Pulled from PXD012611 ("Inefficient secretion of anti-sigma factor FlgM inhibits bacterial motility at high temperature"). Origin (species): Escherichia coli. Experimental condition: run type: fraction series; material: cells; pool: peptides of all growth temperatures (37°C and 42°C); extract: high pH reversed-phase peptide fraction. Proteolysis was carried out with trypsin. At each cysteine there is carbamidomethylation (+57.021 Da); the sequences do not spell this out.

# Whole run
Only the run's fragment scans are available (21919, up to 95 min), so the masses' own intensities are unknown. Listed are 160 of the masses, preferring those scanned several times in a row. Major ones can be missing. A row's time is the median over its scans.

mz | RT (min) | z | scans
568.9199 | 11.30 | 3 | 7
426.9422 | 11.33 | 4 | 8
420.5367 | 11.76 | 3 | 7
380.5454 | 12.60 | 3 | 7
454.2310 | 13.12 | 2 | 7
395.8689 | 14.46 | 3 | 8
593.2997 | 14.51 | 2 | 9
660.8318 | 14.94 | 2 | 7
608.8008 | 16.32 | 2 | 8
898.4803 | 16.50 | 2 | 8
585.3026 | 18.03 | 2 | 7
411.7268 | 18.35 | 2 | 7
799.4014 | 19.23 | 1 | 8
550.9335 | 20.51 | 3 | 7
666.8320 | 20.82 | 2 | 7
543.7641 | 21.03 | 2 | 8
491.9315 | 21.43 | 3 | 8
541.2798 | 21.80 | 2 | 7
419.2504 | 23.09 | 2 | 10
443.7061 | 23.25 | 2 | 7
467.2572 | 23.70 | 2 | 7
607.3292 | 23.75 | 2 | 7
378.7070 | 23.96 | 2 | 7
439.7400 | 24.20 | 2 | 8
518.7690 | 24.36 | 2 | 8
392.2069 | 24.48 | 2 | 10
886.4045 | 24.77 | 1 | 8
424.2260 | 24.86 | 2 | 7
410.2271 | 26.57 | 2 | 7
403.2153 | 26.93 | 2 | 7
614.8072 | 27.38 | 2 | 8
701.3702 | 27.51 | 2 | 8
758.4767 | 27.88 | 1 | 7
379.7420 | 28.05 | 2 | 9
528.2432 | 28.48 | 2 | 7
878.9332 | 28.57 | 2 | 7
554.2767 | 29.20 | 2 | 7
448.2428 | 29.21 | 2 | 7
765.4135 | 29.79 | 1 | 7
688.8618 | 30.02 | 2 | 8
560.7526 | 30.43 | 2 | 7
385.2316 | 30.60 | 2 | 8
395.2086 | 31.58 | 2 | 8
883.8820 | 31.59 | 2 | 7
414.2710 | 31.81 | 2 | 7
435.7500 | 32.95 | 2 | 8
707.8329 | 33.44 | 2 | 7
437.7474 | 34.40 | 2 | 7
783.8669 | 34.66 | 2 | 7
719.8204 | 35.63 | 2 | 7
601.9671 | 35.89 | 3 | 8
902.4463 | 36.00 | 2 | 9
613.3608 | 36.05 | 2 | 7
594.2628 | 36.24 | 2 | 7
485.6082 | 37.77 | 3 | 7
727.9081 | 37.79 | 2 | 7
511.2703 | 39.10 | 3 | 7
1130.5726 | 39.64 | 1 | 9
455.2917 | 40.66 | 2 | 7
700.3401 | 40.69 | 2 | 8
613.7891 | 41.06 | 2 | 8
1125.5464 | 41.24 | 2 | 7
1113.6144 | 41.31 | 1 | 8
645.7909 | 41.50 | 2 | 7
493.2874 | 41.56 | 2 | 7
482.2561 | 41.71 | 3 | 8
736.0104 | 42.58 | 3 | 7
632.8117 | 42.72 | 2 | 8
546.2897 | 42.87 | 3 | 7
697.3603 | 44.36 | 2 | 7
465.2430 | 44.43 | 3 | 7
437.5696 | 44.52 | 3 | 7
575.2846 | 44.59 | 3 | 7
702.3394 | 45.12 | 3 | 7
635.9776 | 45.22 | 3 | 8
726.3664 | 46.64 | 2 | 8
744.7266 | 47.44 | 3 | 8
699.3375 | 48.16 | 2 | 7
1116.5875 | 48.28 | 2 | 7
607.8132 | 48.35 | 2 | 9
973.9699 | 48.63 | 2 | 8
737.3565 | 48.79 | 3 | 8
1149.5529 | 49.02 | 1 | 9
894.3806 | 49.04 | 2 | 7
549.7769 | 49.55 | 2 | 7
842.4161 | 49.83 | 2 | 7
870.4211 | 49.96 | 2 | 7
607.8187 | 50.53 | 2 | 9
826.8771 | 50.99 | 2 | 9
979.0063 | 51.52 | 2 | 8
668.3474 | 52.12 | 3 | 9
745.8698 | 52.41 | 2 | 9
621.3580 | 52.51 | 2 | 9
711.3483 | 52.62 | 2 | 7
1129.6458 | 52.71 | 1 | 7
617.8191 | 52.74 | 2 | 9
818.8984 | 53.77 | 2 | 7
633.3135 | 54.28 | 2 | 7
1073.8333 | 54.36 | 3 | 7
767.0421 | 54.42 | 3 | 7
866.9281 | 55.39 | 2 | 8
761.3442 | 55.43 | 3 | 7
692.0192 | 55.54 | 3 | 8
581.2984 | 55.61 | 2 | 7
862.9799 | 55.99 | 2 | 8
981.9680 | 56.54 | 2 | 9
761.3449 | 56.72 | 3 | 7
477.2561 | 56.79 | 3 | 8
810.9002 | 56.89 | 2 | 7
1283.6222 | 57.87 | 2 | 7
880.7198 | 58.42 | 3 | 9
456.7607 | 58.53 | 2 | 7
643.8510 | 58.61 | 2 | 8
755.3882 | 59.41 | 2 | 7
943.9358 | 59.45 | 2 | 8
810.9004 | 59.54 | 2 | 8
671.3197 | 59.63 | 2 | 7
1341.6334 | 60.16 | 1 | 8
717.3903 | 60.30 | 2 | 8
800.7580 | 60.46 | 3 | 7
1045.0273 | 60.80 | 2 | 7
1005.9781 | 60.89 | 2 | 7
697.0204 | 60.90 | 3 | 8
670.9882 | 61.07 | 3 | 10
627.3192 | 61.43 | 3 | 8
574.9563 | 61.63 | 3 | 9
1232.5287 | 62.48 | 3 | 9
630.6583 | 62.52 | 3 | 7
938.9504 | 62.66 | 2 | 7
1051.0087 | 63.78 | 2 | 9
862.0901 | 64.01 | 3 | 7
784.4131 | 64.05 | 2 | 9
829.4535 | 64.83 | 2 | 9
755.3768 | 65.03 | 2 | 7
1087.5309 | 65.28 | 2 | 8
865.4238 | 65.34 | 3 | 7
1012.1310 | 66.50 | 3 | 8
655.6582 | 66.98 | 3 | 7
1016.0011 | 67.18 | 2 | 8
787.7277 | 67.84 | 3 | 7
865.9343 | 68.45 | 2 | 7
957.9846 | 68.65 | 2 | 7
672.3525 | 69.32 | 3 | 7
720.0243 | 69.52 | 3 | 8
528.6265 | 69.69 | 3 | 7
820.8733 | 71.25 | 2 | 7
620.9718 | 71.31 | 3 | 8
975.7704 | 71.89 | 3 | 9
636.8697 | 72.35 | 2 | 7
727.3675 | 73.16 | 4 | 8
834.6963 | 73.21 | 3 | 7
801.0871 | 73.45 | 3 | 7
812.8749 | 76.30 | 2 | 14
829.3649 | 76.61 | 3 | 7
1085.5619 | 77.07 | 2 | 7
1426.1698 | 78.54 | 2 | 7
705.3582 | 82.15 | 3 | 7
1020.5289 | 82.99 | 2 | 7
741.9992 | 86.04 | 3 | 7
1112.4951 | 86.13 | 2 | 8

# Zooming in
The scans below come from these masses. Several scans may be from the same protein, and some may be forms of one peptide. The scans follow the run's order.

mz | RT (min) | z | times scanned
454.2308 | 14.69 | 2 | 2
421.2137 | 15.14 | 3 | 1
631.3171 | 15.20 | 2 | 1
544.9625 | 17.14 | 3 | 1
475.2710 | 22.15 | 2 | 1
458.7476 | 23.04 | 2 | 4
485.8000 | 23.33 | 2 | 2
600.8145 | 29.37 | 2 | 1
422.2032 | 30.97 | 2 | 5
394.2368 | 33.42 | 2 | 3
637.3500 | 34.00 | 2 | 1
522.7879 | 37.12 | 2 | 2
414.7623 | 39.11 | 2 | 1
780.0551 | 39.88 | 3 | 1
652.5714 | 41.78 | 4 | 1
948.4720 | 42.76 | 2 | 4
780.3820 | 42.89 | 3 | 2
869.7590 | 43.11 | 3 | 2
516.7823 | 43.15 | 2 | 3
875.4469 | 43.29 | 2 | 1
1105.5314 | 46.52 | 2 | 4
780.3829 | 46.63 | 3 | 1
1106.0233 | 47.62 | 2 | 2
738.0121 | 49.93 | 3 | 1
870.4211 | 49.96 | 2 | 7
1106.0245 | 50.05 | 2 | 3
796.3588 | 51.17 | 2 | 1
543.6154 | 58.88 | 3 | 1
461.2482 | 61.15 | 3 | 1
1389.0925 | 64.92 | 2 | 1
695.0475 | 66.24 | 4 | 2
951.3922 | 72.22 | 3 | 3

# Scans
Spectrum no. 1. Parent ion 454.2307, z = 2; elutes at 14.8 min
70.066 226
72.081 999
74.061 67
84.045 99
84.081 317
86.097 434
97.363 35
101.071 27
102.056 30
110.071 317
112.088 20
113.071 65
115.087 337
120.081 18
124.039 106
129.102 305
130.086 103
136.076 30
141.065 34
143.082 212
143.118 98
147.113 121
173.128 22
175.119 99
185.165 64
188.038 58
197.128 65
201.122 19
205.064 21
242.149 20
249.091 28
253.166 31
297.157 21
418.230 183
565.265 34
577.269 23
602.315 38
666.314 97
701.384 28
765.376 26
Peptide call: AAVTM[Oxidation]PSSK [99%]
Source protein: Small ribosomal subunit protein uS8 (rpsH, P0A7W9)
Peak annotations:
147.11  y1
418.23  y4
565.27  y5
666.31  y6
765.38  y7
143.08  b2
242.15  b3
129.10  y1-H2O
130.09  y1-NH3
602.32  y6-CH4SO
701.38  y7-CH4SO
115.09  a2
173.13  internal VT-CO
201.12  internal VT
249.09  internal TM[Oxidation]
70.07  imm P
72.08  imm V
74.06  imm T
84.08  imm K-NH3

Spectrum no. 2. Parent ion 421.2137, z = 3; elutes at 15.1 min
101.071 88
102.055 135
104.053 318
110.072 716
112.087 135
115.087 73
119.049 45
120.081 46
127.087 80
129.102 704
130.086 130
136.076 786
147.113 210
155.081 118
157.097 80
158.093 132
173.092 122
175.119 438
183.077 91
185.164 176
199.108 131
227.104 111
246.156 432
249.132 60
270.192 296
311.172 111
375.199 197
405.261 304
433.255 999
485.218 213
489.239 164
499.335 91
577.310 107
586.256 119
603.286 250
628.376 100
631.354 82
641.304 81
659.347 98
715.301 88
Peptide call: RLYPENNEAR [99%]
Source protein: PTS system mannose-specific EIID component (manZ, P69807)
Peak annotations:
175.12  y1
246.16  y2
375.20  y3
489.24  y4
603.29  y5
270.19  b2
433.26  b3
659.35  b5
158.09  y1-NH3
586.26  y5-NH3
715.30  y6-NH3
127.09  b2-NH3(2+)
405.26  a3
631.35  a5
199.11  internal PE-CO
227.10  internal PE
102.06  imm E
112.09  imm R-NH3
136.08  imm Y

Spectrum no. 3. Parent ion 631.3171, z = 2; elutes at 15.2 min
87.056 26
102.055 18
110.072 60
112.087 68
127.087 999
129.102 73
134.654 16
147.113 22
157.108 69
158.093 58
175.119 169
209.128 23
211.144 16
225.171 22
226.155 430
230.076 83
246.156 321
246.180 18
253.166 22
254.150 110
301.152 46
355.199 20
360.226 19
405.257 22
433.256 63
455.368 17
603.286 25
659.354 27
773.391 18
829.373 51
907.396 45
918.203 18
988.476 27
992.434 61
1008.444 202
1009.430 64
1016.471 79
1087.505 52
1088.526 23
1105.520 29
The same neutral mass as scan 2, at another charge and at about the same time. Shared peaks include scan 2's b3, b5, y1, y2 and y5.
Peptide call: RLYPENNEAR [99%]
Source protein: PTS system mannose-specific EIID component (manZ, P69807)
Peak annotations:
175.12  y1
246.16  y2
603.29  y5
829.37  y7
992.43  y8
1105.52  y9
433.26  b3
659.35  b5
773.39  b6
1016.47  b8
1087.51  b9
157.11  y1-H2O
158.09  y1-NH3
253.17  b2-NH3
405.26  a3
988.48  a8
87.06  imm N
102.06  imm E
112.09  imm R-NH3

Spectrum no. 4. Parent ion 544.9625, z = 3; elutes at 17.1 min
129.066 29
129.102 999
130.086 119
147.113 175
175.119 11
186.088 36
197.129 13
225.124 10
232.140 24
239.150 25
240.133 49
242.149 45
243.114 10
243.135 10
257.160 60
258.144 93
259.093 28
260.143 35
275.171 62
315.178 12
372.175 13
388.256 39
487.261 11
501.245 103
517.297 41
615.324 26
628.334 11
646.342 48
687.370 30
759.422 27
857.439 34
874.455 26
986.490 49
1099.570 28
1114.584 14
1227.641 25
Peptide call: MKTRTQQIEELQK [99%]
Source protein: Isocitrate lyase (aceA, P0A9G6)
Peak annotations:
147.11  y1
275.17  y2
388.26  y3
646.34  y5
759.42  y6
687.37  y11(2+)
260.14  b2
517.30  b4
874.46  b7
129.10  y1-H2O
130.09  y1-NH3
257.16  y2-H2O
258.14  y2-NH3
628.33  y5-H2O
243.11  b2-NH3
857.44  b7-NH3
1099.57  b9-NH3
372.18  internal IEE
487.26  internal TRTQ

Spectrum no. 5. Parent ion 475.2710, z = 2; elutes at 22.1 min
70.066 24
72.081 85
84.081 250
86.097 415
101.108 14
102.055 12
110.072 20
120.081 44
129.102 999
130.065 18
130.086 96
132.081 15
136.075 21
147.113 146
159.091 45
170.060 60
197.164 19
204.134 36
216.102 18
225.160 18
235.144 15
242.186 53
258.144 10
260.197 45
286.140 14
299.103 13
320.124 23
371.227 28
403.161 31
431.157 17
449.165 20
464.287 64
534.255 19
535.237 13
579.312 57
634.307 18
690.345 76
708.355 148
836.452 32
Peptide call: KGFEEVLK [85%] or something else [15%]
Source protein: ABC transporter periplasmic-binding protein YphF (yphF, P77269)
Peak annotations:
147.11  y1
260.20  y2
690.35  b6
129.10  y1-H2O
130.09  y1-NH3
242.19  y2-H2O
101.11  a1
72.08  imm V
84.08  imm K-NH3
86.10  imm L/I
102.06  imm E
120.08  imm F

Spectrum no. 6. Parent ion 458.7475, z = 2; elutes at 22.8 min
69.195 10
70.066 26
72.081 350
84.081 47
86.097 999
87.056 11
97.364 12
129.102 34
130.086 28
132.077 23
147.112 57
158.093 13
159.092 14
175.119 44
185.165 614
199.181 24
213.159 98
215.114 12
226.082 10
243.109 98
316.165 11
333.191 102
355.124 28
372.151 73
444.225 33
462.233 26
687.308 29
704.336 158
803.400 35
Peptide call: LVNQEWK [99%]
Source protein: Periplasmic oligopeptide-binding protein OppA (oppA, P23843)
Peak annotations:
147.11  y1
333.19  y2
462.23  y3
704.34  y5
803.40  y6
213.16  b2
129.10  y1-H2O
130.09  y1-NH3
316.17  y2-NH3
444.23  y3-H2O
687.31  y5-NH3
185.17  a2
215.11  internal NQ-CO
243.11  internal NQ
372.15  internal NQE
72.08  imm V
84.08  imm K-NH3
86.10  imm L/I
87.06  imm N
159.09  imm W

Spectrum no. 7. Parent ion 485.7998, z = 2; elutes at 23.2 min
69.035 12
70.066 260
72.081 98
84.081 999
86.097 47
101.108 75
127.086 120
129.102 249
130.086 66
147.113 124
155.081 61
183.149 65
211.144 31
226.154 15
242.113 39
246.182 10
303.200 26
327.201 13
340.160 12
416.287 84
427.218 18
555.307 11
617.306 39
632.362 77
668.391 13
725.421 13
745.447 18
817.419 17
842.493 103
Peptide call: KPITDLGVK [99%]
Source protein: Periplasmic oligopeptide-binding protein OppA (oppA, P23843)
Peak annotations:
147.11  y1
246.18  y2
303.20  y3
416.29  y4
632.36  y6
745.45  y7
842.49  y8
226.15  b2
555.31  b5
668.39  b6
725.42  b7
129.10  y1-H2O
130.09  y1-NH3
101.11  a1
427.22  internal PITD
70.07  imm P
72.08  imm V
84.08  imm K-NH3
86.10  imm L/I

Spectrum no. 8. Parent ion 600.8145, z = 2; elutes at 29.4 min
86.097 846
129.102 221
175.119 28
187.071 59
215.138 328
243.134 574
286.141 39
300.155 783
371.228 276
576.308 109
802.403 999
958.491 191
Peptide call: IEGVPESNISR [99%]
Source protein: Periplasmic oligopeptide-binding protein OppA (oppA, P23843)
Peak annotations:
175.12  y1
576.31  y5
802.40  y7
958.49  y9
243.13  b2
300.16  b3
215.14  a2
187.07  internal EG
286.14  internal EGV
86.10  imm L/I

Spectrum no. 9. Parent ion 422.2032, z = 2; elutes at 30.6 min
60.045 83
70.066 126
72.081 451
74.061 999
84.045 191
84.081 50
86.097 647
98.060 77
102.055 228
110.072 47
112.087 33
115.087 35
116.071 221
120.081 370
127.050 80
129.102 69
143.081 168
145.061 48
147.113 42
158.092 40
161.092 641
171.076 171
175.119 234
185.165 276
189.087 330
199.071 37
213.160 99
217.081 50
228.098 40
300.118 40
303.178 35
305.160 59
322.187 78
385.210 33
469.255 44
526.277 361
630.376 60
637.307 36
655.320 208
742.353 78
Peptide call: TSEGFFR [99%]
Source protein: Isocitrate lyase (aceA, P0A9G6)
Peak annotations:
175.12  y1
322.19  y2
469.26  y3
526.28  y4
655.32  y5
742.35  y6
189.09  b2
158.09  y1-NH3
305.16  y2-NH3
637.31  y5-H2O
171.08  b2-H2O
300.12  b3-H2O
74.06  a1
161.09  a2
199.07  internal SE-H2O
217.08  internal SE
60.05  imm S
84.05  imm E-H2O
102.06  imm E
112.09  imm R-NH3
120.08  imm F

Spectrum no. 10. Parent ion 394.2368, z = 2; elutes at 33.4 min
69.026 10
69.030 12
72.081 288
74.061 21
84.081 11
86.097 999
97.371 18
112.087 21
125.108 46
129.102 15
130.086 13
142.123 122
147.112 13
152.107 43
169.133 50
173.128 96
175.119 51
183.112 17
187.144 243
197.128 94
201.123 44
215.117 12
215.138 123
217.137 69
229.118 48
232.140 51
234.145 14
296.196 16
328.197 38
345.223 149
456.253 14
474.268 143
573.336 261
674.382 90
Peptide call: LTVELGR [99%]
Source protein: Flagellar motor switch protein FliN (fliN, P15070)
Peak annotations:
175.12  y1
232.14  y2
345.22  y3
474.27  y4
573.34  y5
674.38  y6
215.14  b2
328.20  y3-NH3
456.25  y4-H2O
197.13  b2-H2O
296.20  b3-H2O
187.14  a2
173.13  internal TV-CO
183.11  internal TV-H2O
201.12  internal TV
229.12  internal VE
72.08  imm V
74.06  imm T
86.10  imm L/I
112.09  imm R-NH3

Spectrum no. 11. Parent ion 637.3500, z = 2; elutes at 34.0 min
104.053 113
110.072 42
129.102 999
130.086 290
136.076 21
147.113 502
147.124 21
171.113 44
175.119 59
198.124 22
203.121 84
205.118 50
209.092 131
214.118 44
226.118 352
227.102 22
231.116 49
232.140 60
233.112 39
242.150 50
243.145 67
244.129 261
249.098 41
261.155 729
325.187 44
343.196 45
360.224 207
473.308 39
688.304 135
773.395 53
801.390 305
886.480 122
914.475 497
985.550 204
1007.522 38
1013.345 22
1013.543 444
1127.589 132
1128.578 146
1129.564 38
Peptide call: LGMDRDIIVNK [99%]
Source protein: Periplasmic oligopeptide-binding protein OppA (oppA, P23843)
Peak annotations:
147.11  y1
261.16  y2
360.22  y3
473.31  y4
171.11  b2
688.30  b6
801.39  b7
914.48  b8
1013.54  b9
1127.59  b10
129.10  y1-H2O
130.09  y1-NH3
243.15  y2-H2O
244.13  y2-NH3
343.20  y3-NH3
773.40  a7
886.48  a8
985.55  a9
214.12  internal VN
104.05  imm M

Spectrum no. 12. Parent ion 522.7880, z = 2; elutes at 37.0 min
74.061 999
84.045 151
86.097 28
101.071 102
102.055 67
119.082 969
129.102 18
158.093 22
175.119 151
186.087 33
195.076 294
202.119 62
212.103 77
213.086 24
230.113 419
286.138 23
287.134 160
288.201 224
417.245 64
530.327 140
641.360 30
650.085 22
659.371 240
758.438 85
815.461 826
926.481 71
Peptide call: TQGVELEIR [99%]
Source protein: Outer membrane lipoprotein SlyB (slyB, P0A906)
Peak annotations:
175.12  y1
288.20  y2
417.25  y3
530.33  y4
659.37  y5
758.44  y6
815.46  y7
230.11  b2
287.13  b3
158.09  y1-NH3
641.36  y5-H2O
212.10  b2-H2O
213.09  b2-NH3
74.06  a1
202.12  a2
186.09  internal QG
286.14  internal GVE
84.05  imm E-H2O
86.10  imm L/I
101.07  imm Q
102.06  imm E

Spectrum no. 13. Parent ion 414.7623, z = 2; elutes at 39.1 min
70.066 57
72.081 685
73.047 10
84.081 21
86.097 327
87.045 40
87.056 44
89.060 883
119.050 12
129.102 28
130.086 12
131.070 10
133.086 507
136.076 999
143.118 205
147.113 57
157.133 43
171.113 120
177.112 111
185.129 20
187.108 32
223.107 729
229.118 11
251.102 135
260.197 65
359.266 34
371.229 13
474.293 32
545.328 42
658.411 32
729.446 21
Peptide call: VAIAN[Deamidated]VLK [99%]
Source protein: Small ribosomal subunit protein uS8 (rpsH, P0A7W9)
Peak annotations:
147.11  y1
260.20  y2
359.27  y3
474.29  y4
545.33  y5
658.41  y6
729.45  y7
171.11  b2
129.10  y1-H2O
130.09  y1-NH3
143.12  a2
72.08  imm V
84.08  imm K-NH3
86.10  imm L/I

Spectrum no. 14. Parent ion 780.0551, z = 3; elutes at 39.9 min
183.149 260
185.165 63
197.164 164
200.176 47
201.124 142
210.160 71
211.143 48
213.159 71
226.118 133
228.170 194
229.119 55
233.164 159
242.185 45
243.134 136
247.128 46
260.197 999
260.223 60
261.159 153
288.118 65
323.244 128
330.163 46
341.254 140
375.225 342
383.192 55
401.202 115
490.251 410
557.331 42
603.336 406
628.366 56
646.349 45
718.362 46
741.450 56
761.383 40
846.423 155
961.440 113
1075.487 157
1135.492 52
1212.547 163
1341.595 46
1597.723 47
Peptide call: KVLESAIANAEHNDGADIDDLK [99%]
Source protein: Large ribosomal subunit protein uL22 (rplV, P61177)
Peak annotations:
260.20  y2
375.23  y3
490.25  y4
603.34  y5
718.36  y6
846.42  y8
961.44  y9
1075.49  y10
1212.55  y11
1341.60  y12
1597.72  y15
228.17  b2
341.25  b3
557.33  b5
628.37  b6
741.45  b7
242.19  y2-H2O
210.16  b2-H2O
211.14  b2-NH3
323.24  b3-H2O
200.18  a2
185.17  internal VL-CO
201.12  internal DI-CO
213.16  internal VL
229.12  internal DI
243.13  internal LE
288.12  internal ESA
330.16  internal LES
401.20  internal LESA

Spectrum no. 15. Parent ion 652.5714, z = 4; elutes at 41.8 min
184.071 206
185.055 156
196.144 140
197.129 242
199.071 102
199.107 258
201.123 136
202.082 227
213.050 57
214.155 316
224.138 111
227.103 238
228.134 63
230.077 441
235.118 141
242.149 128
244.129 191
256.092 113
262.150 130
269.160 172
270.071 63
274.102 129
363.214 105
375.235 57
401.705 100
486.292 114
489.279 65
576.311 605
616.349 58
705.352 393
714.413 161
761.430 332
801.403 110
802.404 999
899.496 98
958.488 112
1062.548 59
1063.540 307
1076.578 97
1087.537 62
Against scan 8, this peptide measures about 1406.64 Da heavier. The peaks in common include that scan's y5, y7 and y9.
Peptide call: NN[Deamidated]GSEVQSLDPHKIEGVPESNISR [70%] or N[Deamidated]NGSEVQSLDPHKIEGVPESNISR [20%]
The site of the modification is ambiguous.
Source protein: Periplasmic oligopeptide-binding protein OppA (oppA, P23843)
Peak annotations (first sequence):
262.15  y2
375.24  y3
489.28  y4
576.31  y5
705.35  y6
802.40  y7
401.71  y7(2+)
958.49  y9
1087.54  y10
230.08  b2
213.05  b2-NH3
270.07  b3-NH3
202.08  a2
197.13  internal VP
199.11  internal PE-CO
201.12  internal SL
227.10  internal PE
228.13  internal VQ
235.12  internal PH
256.09  internal GSE-H2O
274.10  internal GSE
363.21  internal PHK

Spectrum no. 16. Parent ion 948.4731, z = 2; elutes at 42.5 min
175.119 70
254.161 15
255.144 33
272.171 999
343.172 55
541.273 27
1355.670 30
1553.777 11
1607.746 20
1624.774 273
Peptide call: RADQIQWSAGIEPGDPR [90%]
Source protein: Isocitrate lyase (aceA, P0A9G6)
Peak annotations:
175.12  y1
272.17  y2
541.27  y5
1553.78  y14
343.17  b3
1355.67  b12
1624.77  b15
254.16  y2-H2O
255.14  y2-NH3
1607.75  b15-NH3

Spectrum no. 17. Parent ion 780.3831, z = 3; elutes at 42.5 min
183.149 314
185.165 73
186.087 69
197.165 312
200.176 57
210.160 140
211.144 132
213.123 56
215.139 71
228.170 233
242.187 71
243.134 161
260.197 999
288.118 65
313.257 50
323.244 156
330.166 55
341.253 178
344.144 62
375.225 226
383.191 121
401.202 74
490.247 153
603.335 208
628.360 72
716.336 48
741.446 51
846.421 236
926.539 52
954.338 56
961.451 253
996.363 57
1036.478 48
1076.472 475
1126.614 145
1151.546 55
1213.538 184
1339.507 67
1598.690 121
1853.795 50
Relative to scan 14, this peptide measures about 0.98 Da heavier. The peaks in common include that scan's b6, b7, y2, y3, y4, y5, y8 and y9. Shifted by that mass: scan 14's y10 to 1076.47, y11 to 1213.54, y15 to 1598.69.
Peptide call: KVLESAIANAEHN[Deamidated]DGADIDDLK [99%]
Source protein: Large ribosomal subunit protein uL22 (rplV, P61177)
Peak annotations:
260.20  y2
375.23  y3
490.25  y4
603.34  y5
846.42  y8
961.45  y9
1076.47  y10
1213.54  y11
1598.69  y15
228.17  b2
341.25  b3
628.36  b6
741.45  b7
926.54  b9
1126.61  b11
242.19  y2-H2O
210.16  b2-H2O
211.14  b2-NH3
323.24  b3-H2O
200.18  a2
313.26  a3
186.09  internal AN
215.14  internal LE-CO
243.13  internal LE
288.12  internal ESA
330.17  internal LES
344.14  internal DID
401.20  internal LESA

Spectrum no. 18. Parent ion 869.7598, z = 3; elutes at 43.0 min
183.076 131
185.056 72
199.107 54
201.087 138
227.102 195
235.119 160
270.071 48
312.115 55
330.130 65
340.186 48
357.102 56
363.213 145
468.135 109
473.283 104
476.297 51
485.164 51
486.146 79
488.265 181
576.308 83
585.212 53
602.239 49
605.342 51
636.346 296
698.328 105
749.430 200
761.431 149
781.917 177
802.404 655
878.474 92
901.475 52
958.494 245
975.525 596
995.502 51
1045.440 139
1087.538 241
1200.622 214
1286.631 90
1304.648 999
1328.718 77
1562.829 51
Relative to scan 8, the neutral mass is about 1406.64 Da heavier. Recurring here: scan 8's y5, y7 and y9.
Peptide call: NN[Deamidated]GSEVQSLDPHKIEGVPESNISR [85%] or something else [15%]
Source protein: Periplasmic oligopeptide-binding protein OppA (oppA, P23843)
Peak annotations:
576.31  y5
802.40  y7
901.48  y8
958.49  y9
1087.54  y10
1200.62  y11
1328.72  y12
1562.83  y14
781.92  y14(2+)
602.24  b6
1045.44  b10
270.07  b3-NH3
357.10  b4-NH3
485.16  b5-H2O
486.15  b5-NH3
585.21  b6-NH3
363.21  internal PHK
476.30  internal PHKI
605.34  internal PHKIE

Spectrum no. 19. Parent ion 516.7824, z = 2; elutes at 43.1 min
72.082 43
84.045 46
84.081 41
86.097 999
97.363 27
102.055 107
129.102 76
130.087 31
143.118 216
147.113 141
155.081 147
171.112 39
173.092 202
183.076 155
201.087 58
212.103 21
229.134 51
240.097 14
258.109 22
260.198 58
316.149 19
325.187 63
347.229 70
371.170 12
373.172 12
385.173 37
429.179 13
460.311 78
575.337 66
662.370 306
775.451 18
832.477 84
Peptide call: EAGLSDLSLK [99%]
Source protein: Outer membrane protein W (ompW, P0A915)
Peak annotations:
147.11  y1
260.20  y2
347.23  y3
460.31  y4
575.34  y5
662.37  y6
775.45  y7
832.48  y8
201.09  b2
258.11  b3
129.10  y1-H2O
130.09  y1-NH3
183.08  b2-H2O
240.10  b3-H2O
102.06  a1
173.09  a2
143.12  internal GL-CO
171.11  internal GL
316.15  internal LSD
373.17  internal GLSD
84.05  imm E-H2O
84.08  imm K-NH3
86.10  imm L/I

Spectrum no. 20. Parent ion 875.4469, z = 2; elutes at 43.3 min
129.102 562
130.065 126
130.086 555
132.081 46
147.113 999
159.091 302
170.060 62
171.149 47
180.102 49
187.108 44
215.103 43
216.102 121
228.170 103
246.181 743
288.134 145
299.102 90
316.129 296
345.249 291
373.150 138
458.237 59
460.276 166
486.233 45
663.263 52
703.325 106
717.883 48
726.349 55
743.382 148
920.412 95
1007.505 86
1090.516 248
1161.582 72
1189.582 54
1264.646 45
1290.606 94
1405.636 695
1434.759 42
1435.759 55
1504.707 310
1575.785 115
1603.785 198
Peptide call: WEGITRPYSAEDVVK [99%]
Source protein: Isocitrate lyase (aceA, P0A9G6)
Peak annotations:
147.11  y1
246.18  y2
345.25  y3
460.28  y4
1007.51  y9
1264.65  y11
1434.76  y13
717.88  y13(2+)
316.13  b2
373.15  b3
486.23  b4
743.38  b6
1290.61  b11
1405.64  b12
703.33  b12(2+)
1504.71  b13
1603.79  b14
129.10  y1-H2O
130.09  y1-NH3
228.17  y2-H2O
726.35  b6-NH3
288.13  a2
458.24  a4
1575.79  a14
187.11  internal DV-CO
215.10  internal DV
663.26  internal PYSAED
159.09  imm W
1435.76  y13 M+1

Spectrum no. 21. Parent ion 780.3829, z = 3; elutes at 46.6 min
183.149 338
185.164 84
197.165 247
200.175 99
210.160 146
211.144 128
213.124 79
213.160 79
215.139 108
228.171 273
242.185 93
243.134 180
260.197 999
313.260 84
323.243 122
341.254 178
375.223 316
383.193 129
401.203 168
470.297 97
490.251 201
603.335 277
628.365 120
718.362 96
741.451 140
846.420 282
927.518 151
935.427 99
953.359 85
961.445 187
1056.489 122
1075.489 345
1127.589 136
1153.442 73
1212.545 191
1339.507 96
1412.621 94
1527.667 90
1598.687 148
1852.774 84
Same precursor as scan 17, but 4 min later. A modification may sit on another residue here, which would move the fragments between the two sites. The peaks in common include scan 17's b7, y2, y3, y4, y5, y8, y9 and y15.
Peptide call: KVLESAIAN[Deamidated]AEHNDGADIDDLK [99%]
Source protein: Large ribosomal subunit protein uL22 (rplV, P61177)
Peak annotations:
260.20  y2
375.22  y3
490.25  y4
603.34  y5
718.36  y6
846.42  y8
961.45  y9
1075.49  y10
1212.55  y11
1412.62  y13
1527.67  y14
1598.69  y15
935.43  y18(2+)
1056.49  y20(2+)
228.17  b2
341.25  b3
470.30  b4
628.37  b6
741.45  b7
927.52  b9
1127.59  b11
242.19  y2-H2O
210.16  b2-H2O
211.14  b2-NH3
323.24  b3-H2O
200.18  a2
313.26  a3
185.16  internal VL-CO
213.16  internal VL
215.14  internal LE-CO
243.13  internal LE
401.20  internal LESA

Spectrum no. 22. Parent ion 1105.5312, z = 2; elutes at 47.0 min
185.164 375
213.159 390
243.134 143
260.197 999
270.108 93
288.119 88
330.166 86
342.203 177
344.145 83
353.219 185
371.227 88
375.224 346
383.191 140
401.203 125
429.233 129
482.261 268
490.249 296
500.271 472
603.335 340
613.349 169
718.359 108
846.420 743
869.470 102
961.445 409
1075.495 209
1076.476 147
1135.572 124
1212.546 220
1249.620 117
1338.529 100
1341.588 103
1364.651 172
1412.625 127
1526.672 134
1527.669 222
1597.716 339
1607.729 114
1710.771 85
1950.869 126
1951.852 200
Relative to scan 14, the neutral mass is about 128.10 Da lighter. Shared peaks include that scan's y5, y6, y8, y9, y10, y11, y12 and y15. Moved by the same mass: scan 14's b3 to 213.16 (b2 here), b5 to 429.23 (b4 here), b6 to 500.27 (b5 here), b7 to 613.35 (b6 here).
Peptide call: VLESAIANAEHNDGADIDDLK [99%]
Source protein: Large ribosomal subunit protein uL22 (rplV, P61177)
Peak annotations:
260.20  y2
375.22  y3
490.25  y4
603.34  y5
718.36  y6
846.42  y8
961.45  y9
1075.50  y10
1212.55  y11
1341.59  y12
1412.63  y13
1526.67  y14
1597.72  y15
213.16  b2
342.20  b3
429.23  b4
500.27  b5
613.35  b6
869.47  b9
1135.57  b11
1249.62  b12
1364.65  b13
1607.73  b16
1950.87  b19
482.26  b5-H2O
185.16  a2
243.13  internal LE
270.11  internal ESA-H2O
288.12  internal ESA
330.17  internal LES
344.15  internal DID
401.20  internal LESA
1527.67  y14 M+1

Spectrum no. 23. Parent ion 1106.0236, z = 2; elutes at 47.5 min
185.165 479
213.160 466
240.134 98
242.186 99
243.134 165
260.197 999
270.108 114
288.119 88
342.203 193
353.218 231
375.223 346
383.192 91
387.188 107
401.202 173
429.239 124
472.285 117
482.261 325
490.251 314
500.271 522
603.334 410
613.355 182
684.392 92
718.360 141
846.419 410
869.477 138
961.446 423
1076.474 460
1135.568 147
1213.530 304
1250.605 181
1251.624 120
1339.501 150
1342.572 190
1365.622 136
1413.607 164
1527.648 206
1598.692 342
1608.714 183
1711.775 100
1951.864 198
Against scan 22, the neutral mass is about 0.98 Da heavier. Recurring here: that scan's b11, y2, y3, y4, y5, y6, y8 and y9. Moved by the same mass: that scan's b12 to 1250.61, b13 to 1365.62, b16 to 1608.71, b19 to 1951.86, y10 to 1076.47.
Peptide call: VLESAIANAEHN[Deamidated]DGADIDDLK [99%]
Source protein: Large ribosomal subunit protein uL22 (rplV, P61177)
Peak annotations:
260.20  y2
375.22  y3
490.25  y4
603.33  y5
718.36  y6
846.42  y8
961.45  y9
1076.47  y10
1213.53  y11
1342.57  y12
1413.61  y13
1527.65  y14
1598.69  y15
1711.78  y16
213.16  b2
342.20  b3
429.24  b4
500.27  b5
613.36  b6
684.39  b7
869.48  b9
1135.57  b11
1250.61  b12
1365.62  b13
1608.71  b16
1951.86  b19
242.19  y2-H2O
482.26  b5-H2O
185.17  a2
243.13  internal LE
270.11  internal ESA-H2O
288.12  internal ESA
401.20  internal LESA

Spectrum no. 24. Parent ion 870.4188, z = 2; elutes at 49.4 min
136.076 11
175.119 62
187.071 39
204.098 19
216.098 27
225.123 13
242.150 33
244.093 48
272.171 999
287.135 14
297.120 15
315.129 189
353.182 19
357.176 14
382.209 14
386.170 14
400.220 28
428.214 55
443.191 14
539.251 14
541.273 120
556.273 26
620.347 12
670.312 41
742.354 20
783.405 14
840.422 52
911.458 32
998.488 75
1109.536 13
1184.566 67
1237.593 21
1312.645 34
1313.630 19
Relative to scan 16, the neutral mass is about 156.11 Da lighter. Recurring here: that scan's y1, y2 and y5.
Peptide call: ADQIQWSAGIEPGDPR [99%]
Source protein: Isocitrate lyase (aceA, P0A9G6)
Peak annotations:
175.12  y1
272.17  y2
541.27  y5
670.31  y6
783.41  y7
840.42  y8
911.46  y9
998.49  y10
1184.57  y11
187.07  b2
315.13  b3
428.21  b4
556.27  b5
742.35  b6
297.12  b3-H2O
539.25  b5-NH3
287.14  a3
400.22  a4
216.10  internal SAG
242.15  internal QI
244.09  internal DQ
357.18  internal DQI

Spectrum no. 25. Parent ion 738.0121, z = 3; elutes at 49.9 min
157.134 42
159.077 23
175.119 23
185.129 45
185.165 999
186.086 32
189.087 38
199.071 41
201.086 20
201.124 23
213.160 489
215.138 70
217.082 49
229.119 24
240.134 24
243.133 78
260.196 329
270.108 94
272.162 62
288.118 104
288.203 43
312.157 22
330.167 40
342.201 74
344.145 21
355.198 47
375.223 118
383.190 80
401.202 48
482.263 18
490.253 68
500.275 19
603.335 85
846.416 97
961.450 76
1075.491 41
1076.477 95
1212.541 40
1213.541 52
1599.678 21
Against scan 23, this peptide measures about 0.98 Da heavier. The peaks in common include scan 23's y2, y3, y4, y5, y8, y9, y10 and y11. Shifted by that mass: scan 23's y15 to 1599.68.
Peptide call: VLESAIAN[Deamidated]AEHN[Deamidated]DGADIDDLK [95%]
Source protein: Large ribosomal subunit protein uL22 (rplV, P61177)
Peak annotations:
260.20  y2
375.22  y3
490.25  y4
603.34  y5
846.42  y8
961.45  y9
1076.48  y10
1213.54  y11
1599.68  y15
213.16  b2
342.20  b3
500.28  b5
482.26  b5-H2O
185.17  a2
157.13  internal AI-CO
159.08  internal SA
185.13  internal AI
189.09  internal ES-CO
199.07  internal ES-H2O
201.09  internal AE
201.12  internal DI-CO
215.14  internal LE-CO
217.08  internal ES
229.12  internal DI
243.13  internal LE
270.11  internal ESA-H2O
272.16  internal SAI
288.12  internal ESA
312.16  internal LES-H2O
330.17  internal LES
344.15  internal DID
401.20  internal LESA

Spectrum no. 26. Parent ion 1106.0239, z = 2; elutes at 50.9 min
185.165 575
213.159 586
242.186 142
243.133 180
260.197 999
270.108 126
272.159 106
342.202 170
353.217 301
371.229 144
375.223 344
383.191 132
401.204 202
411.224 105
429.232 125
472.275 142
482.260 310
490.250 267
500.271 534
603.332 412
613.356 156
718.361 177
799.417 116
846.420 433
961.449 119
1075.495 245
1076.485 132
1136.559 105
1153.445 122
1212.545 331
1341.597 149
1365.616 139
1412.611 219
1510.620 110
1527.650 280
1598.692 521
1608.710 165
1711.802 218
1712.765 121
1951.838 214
Same precursor as scan 23, but 3 min later. A modification may sit on another residue here, which would move the fragments between the two sites. Recurring here: scan 23's y3, y4, y5, y6, y8, y9, y14 and y15.
Peptide call: VLESAIAN[Deamidated]AEHNDGADIDDLK [99%]
Source protein: Large ribosomal subunit protein uL22 (rplV, P61177)
Peak annotations:
260.20  y2
375.22  y3
490.25  y4
603.33  y5
718.36  y6
846.42  y8
961.45  y9
1075.50  y10
1212.55  y11
1341.60  y12
1412.61  y13
1527.65  y14
1598.69  y15
213.16  b2
342.20  b3
429.23  b4
500.27  b5
613.36  b6
799.42  b8
1136.56  b11
1365.62  b13
1608.71  b16
1951.84  b19
242.19  y2-H2O
1510.62  y14-NH3
411.22  b4-H2O
482.26  b5-H2O
185.17  a2
472.28  a5
243.13  internal LE
272.16  internal SAI
401.20  internal LESA

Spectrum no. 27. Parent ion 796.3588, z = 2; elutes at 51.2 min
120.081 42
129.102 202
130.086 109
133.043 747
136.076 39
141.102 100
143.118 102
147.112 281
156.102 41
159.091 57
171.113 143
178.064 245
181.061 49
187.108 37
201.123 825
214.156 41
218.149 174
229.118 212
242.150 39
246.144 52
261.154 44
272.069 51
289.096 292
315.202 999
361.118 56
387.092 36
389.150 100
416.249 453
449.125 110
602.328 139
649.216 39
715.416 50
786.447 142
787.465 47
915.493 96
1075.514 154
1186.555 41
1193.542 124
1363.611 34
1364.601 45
Peptide call: no peptide assigned
Several fragments fit a peptide of similar m/z: DICQCEALWTPAK, 2+, precursor 796.37. Ions: y1 147.11, y2 218.15, b2 229.12, y3 315.20, b3 389.15, y4 416.25, y5 602.33, y6 715.42, y7 786.45, y8 915.49, y11 1363.61

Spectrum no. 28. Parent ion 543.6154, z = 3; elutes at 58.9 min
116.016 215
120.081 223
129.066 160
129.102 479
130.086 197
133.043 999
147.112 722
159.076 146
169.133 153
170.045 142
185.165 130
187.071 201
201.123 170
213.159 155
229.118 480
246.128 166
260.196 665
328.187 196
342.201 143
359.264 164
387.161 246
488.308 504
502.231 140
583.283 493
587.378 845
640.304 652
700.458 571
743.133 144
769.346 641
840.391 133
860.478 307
Peptide call: DDRPVGECLVEVLK [99%]
Source protein: HTH-type transcriptional repressor BdcR (bdcR, P39334)
Peak annotations:
147.11  y1
260.20  y2
359.26  y3
488.31  y4
587.38  y5
700.46  y6
387.16  b3
583.28  b5
640.30  b6
769.35  b7
129.10  y1-H2O
130.09  y1-NH3
159.08  internal GE-CO
185.17  internal LV-CO
187.07  internal GE
201.12  internal VE-CO
213.16  internal LV
229.12  internal VE
328.19  internal VEV
342.20  internal LVE
502.23  internal ECLV
133.04  imm C(cam)

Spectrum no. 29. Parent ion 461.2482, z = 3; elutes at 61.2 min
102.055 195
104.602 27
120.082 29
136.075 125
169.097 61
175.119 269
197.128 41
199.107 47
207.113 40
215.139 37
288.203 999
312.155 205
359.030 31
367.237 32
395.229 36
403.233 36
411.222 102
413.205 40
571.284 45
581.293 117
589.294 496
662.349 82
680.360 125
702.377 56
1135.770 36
Peptide call: APTPVDVIEGDIR [99%]
Source protein: Carboxy-S-adenosyl-L-methionine synthase (cmoA, Q8XCH6)
Peak annotations:
175.12  y1
288.20  y2
403.23  y3
589.29  y5
702.38  y6
169.10  b2
581.29  b6
680.36  b7
571.28  y5-H2O
662.35  b7-H2O
197.13  internal PV
199.11  internal PT
312.16  internal PVD
395.23  internal PTPV
411.22  internal PVDV
413.21  internal TPVD
102.06  imm E

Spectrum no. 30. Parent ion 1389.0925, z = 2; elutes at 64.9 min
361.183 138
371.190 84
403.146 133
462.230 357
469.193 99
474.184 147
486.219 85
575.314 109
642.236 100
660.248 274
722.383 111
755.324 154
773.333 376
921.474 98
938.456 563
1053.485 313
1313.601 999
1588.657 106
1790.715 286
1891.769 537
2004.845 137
Peptide call: TDADAADLITSDCDPYDSEFITGER [99%]
Source protein: Isocitrate lyase (aceA, P0A9G6)
Peak annotations:
361.18  y3
462.23  y4
575.31  y5
722.38  y6
938.46  y8
1053.49  y9
1313.60  y11
1588.66  y13
1790.72  y15
1891.77  y16
2004.85  y17
403.15  b4
474.18  b5
660.25  b7
773.33  b8
642.24  b7-H2O
755.32  b8-H2O
371.19  internal AADL

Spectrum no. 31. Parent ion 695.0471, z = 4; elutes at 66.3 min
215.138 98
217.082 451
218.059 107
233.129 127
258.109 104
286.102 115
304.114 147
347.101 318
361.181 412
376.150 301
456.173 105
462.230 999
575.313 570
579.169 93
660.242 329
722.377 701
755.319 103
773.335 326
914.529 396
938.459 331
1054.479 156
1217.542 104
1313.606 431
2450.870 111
Same neutral mass as scan 30, in a different charge state. The peaks in common include scan 30's b7, b8, y3, y4, y5, y6, y8 and y11.
Peptide call: TDADAADLITSDCDPYDSEFITGER [90%]
Source protein: Isocitrate lyase (aceA, P0A9G6)
Peak annotations:
361.18  y3
462.23  y4
575.31  y5
722.38  y6
938.46  y8
1313.61  y11
217.08  b2
660.24  b7
773.34  b8
456.17  b5-H2O
755.32  b8-H2O
215.14  internal IT
258.11  internal ADA
286.10  internal TSD-H2O
304.11  internal TSD
376.15  internal DPY

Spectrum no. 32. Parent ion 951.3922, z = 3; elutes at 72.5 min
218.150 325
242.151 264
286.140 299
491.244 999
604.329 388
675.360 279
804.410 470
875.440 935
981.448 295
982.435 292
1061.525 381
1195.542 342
Peptide call: SDMNNPADDNN[Deamidated]GAMDDLWAEALSEQK [35%] or SDMN[Deamidated]NPADDNNGAMDDLWAEALSEQK [5%] or SDMNNPADDN[Deamidated]NGAMDDLWAEALSEQK [5%] or SDMNN[Deamidated]PADDNNGAMDDLWAEALSEQK [5%] or something else [50%]
Source protein: Flagellar motor switch protein FliN (fliN, P15070), if the peptide is right
Peak annotations (first sequence):
491.24  y4
604.33  y5
675.36  y6
804.41  y7
875.44  y8
1061.53  y9

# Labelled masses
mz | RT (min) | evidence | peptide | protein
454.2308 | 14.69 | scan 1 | AAVTM[Oxidation]PSSK | rpsH
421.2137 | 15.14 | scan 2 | RLYPENNEAR | manZ
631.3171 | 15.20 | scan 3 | RLYPENNEAR | manZ
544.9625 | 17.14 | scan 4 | MKTRTQQIEELQK | aceA
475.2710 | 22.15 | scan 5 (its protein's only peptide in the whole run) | KGFEEVLK | yphF (rests on one peptide)
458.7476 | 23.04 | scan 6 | LVNQEWK | oppA
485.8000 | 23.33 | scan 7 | KPITDLGVK | oppA
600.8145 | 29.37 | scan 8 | IEGVPESNISR | oppA
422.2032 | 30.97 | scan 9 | TSEGFFR | aceA
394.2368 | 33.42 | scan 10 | LTVELGR | fliN
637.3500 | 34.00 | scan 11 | LGMDRDIIVNK | oppA
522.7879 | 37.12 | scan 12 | TQGVELEIR | slyB
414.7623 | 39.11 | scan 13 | VAIAN[Deamidated]VLK | rpsH
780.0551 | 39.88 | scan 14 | KVLESAIANAEHNDGADIDDLK | rplV
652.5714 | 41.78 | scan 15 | NN[Deamidated]GSEVQSLDPHKIEGVPESNISR (site uncertain) | oppA
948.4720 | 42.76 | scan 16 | RADQIQWSAGIEPGDPR | aceA
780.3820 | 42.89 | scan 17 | KVLESAIANAEHN[Deamidated]DGADIDDLK | rplV
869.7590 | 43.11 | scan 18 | NN[Deamidated]GSEVQSLDPHKIEGVPESNISR | oppA
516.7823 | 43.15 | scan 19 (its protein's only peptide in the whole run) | EAGLSDLSLK | ompW (rests on one peptide)
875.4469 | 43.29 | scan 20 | WEGITRPYSAEDVVK | aceA
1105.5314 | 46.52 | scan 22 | VLESAIANAEHNDGADIDDLK | rplV
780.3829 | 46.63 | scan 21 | KVLESAIAN[Deamidated]AEHNDGADIDDLK | rplV
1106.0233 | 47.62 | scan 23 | VLESAIANAEHN[Deamidated]DGADIDDLK | rplV
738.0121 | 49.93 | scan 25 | VLESAIAN[Deamidated]AEHN[Deamidated]DGADIDDLK | rplV
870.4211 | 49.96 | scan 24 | ADQIQWSAGIEPGDPR | aceA
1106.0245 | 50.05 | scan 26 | VLESAIAN[Deamidated]AEHNDGADIDDLK | rplV
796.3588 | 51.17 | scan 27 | unassigned | -
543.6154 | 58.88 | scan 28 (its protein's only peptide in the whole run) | DDRPVGECLVEVLK | bdcR (rests on one peptide)
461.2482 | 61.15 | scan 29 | APTPVDVIEGDIR | cmoA
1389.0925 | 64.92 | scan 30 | TDADAADLITSDCDPYDSEFITGER | aceA
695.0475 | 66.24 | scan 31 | TDADAADLITSDCDPYDSEFITGER | aceA
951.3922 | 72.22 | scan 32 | SDMNNPADDNN[Deamidated]GAMDDLWAEALSEQK (only a guess) | fliN, if the peptide is right

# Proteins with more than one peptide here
- Scans 1 and 13: 2 peptides of Small ribosomal subunit protein uS8 (rpsH, P0A7W9). These scans cover residues 23-31 and 34-41 of its 130 residues.
- Scans 4, 9, 16, 20, 24, 30 and 31: 6 peptides of Isocitrate lyase (aceA, P0A9G6). These scans cover residues 1-13, 20-34, 130-146 and 233-264 of its 434 residues.
- Scans 6, 7, 8, 11, 15 and 18: 5 peptides of Periplasmic oligopeptide-binding protein OppA (oppA, P23843). These scans cover residues 44-67, 155-163, 321-331 and 418-424 of its 543 residues.
- Scans 14, 17, 21, 22, 23, 25 and 26: 2 peptides of Large ribosomal subunit protein uL22 (rplV, P61177). These scans cover residues 49-70 of its 110 residues.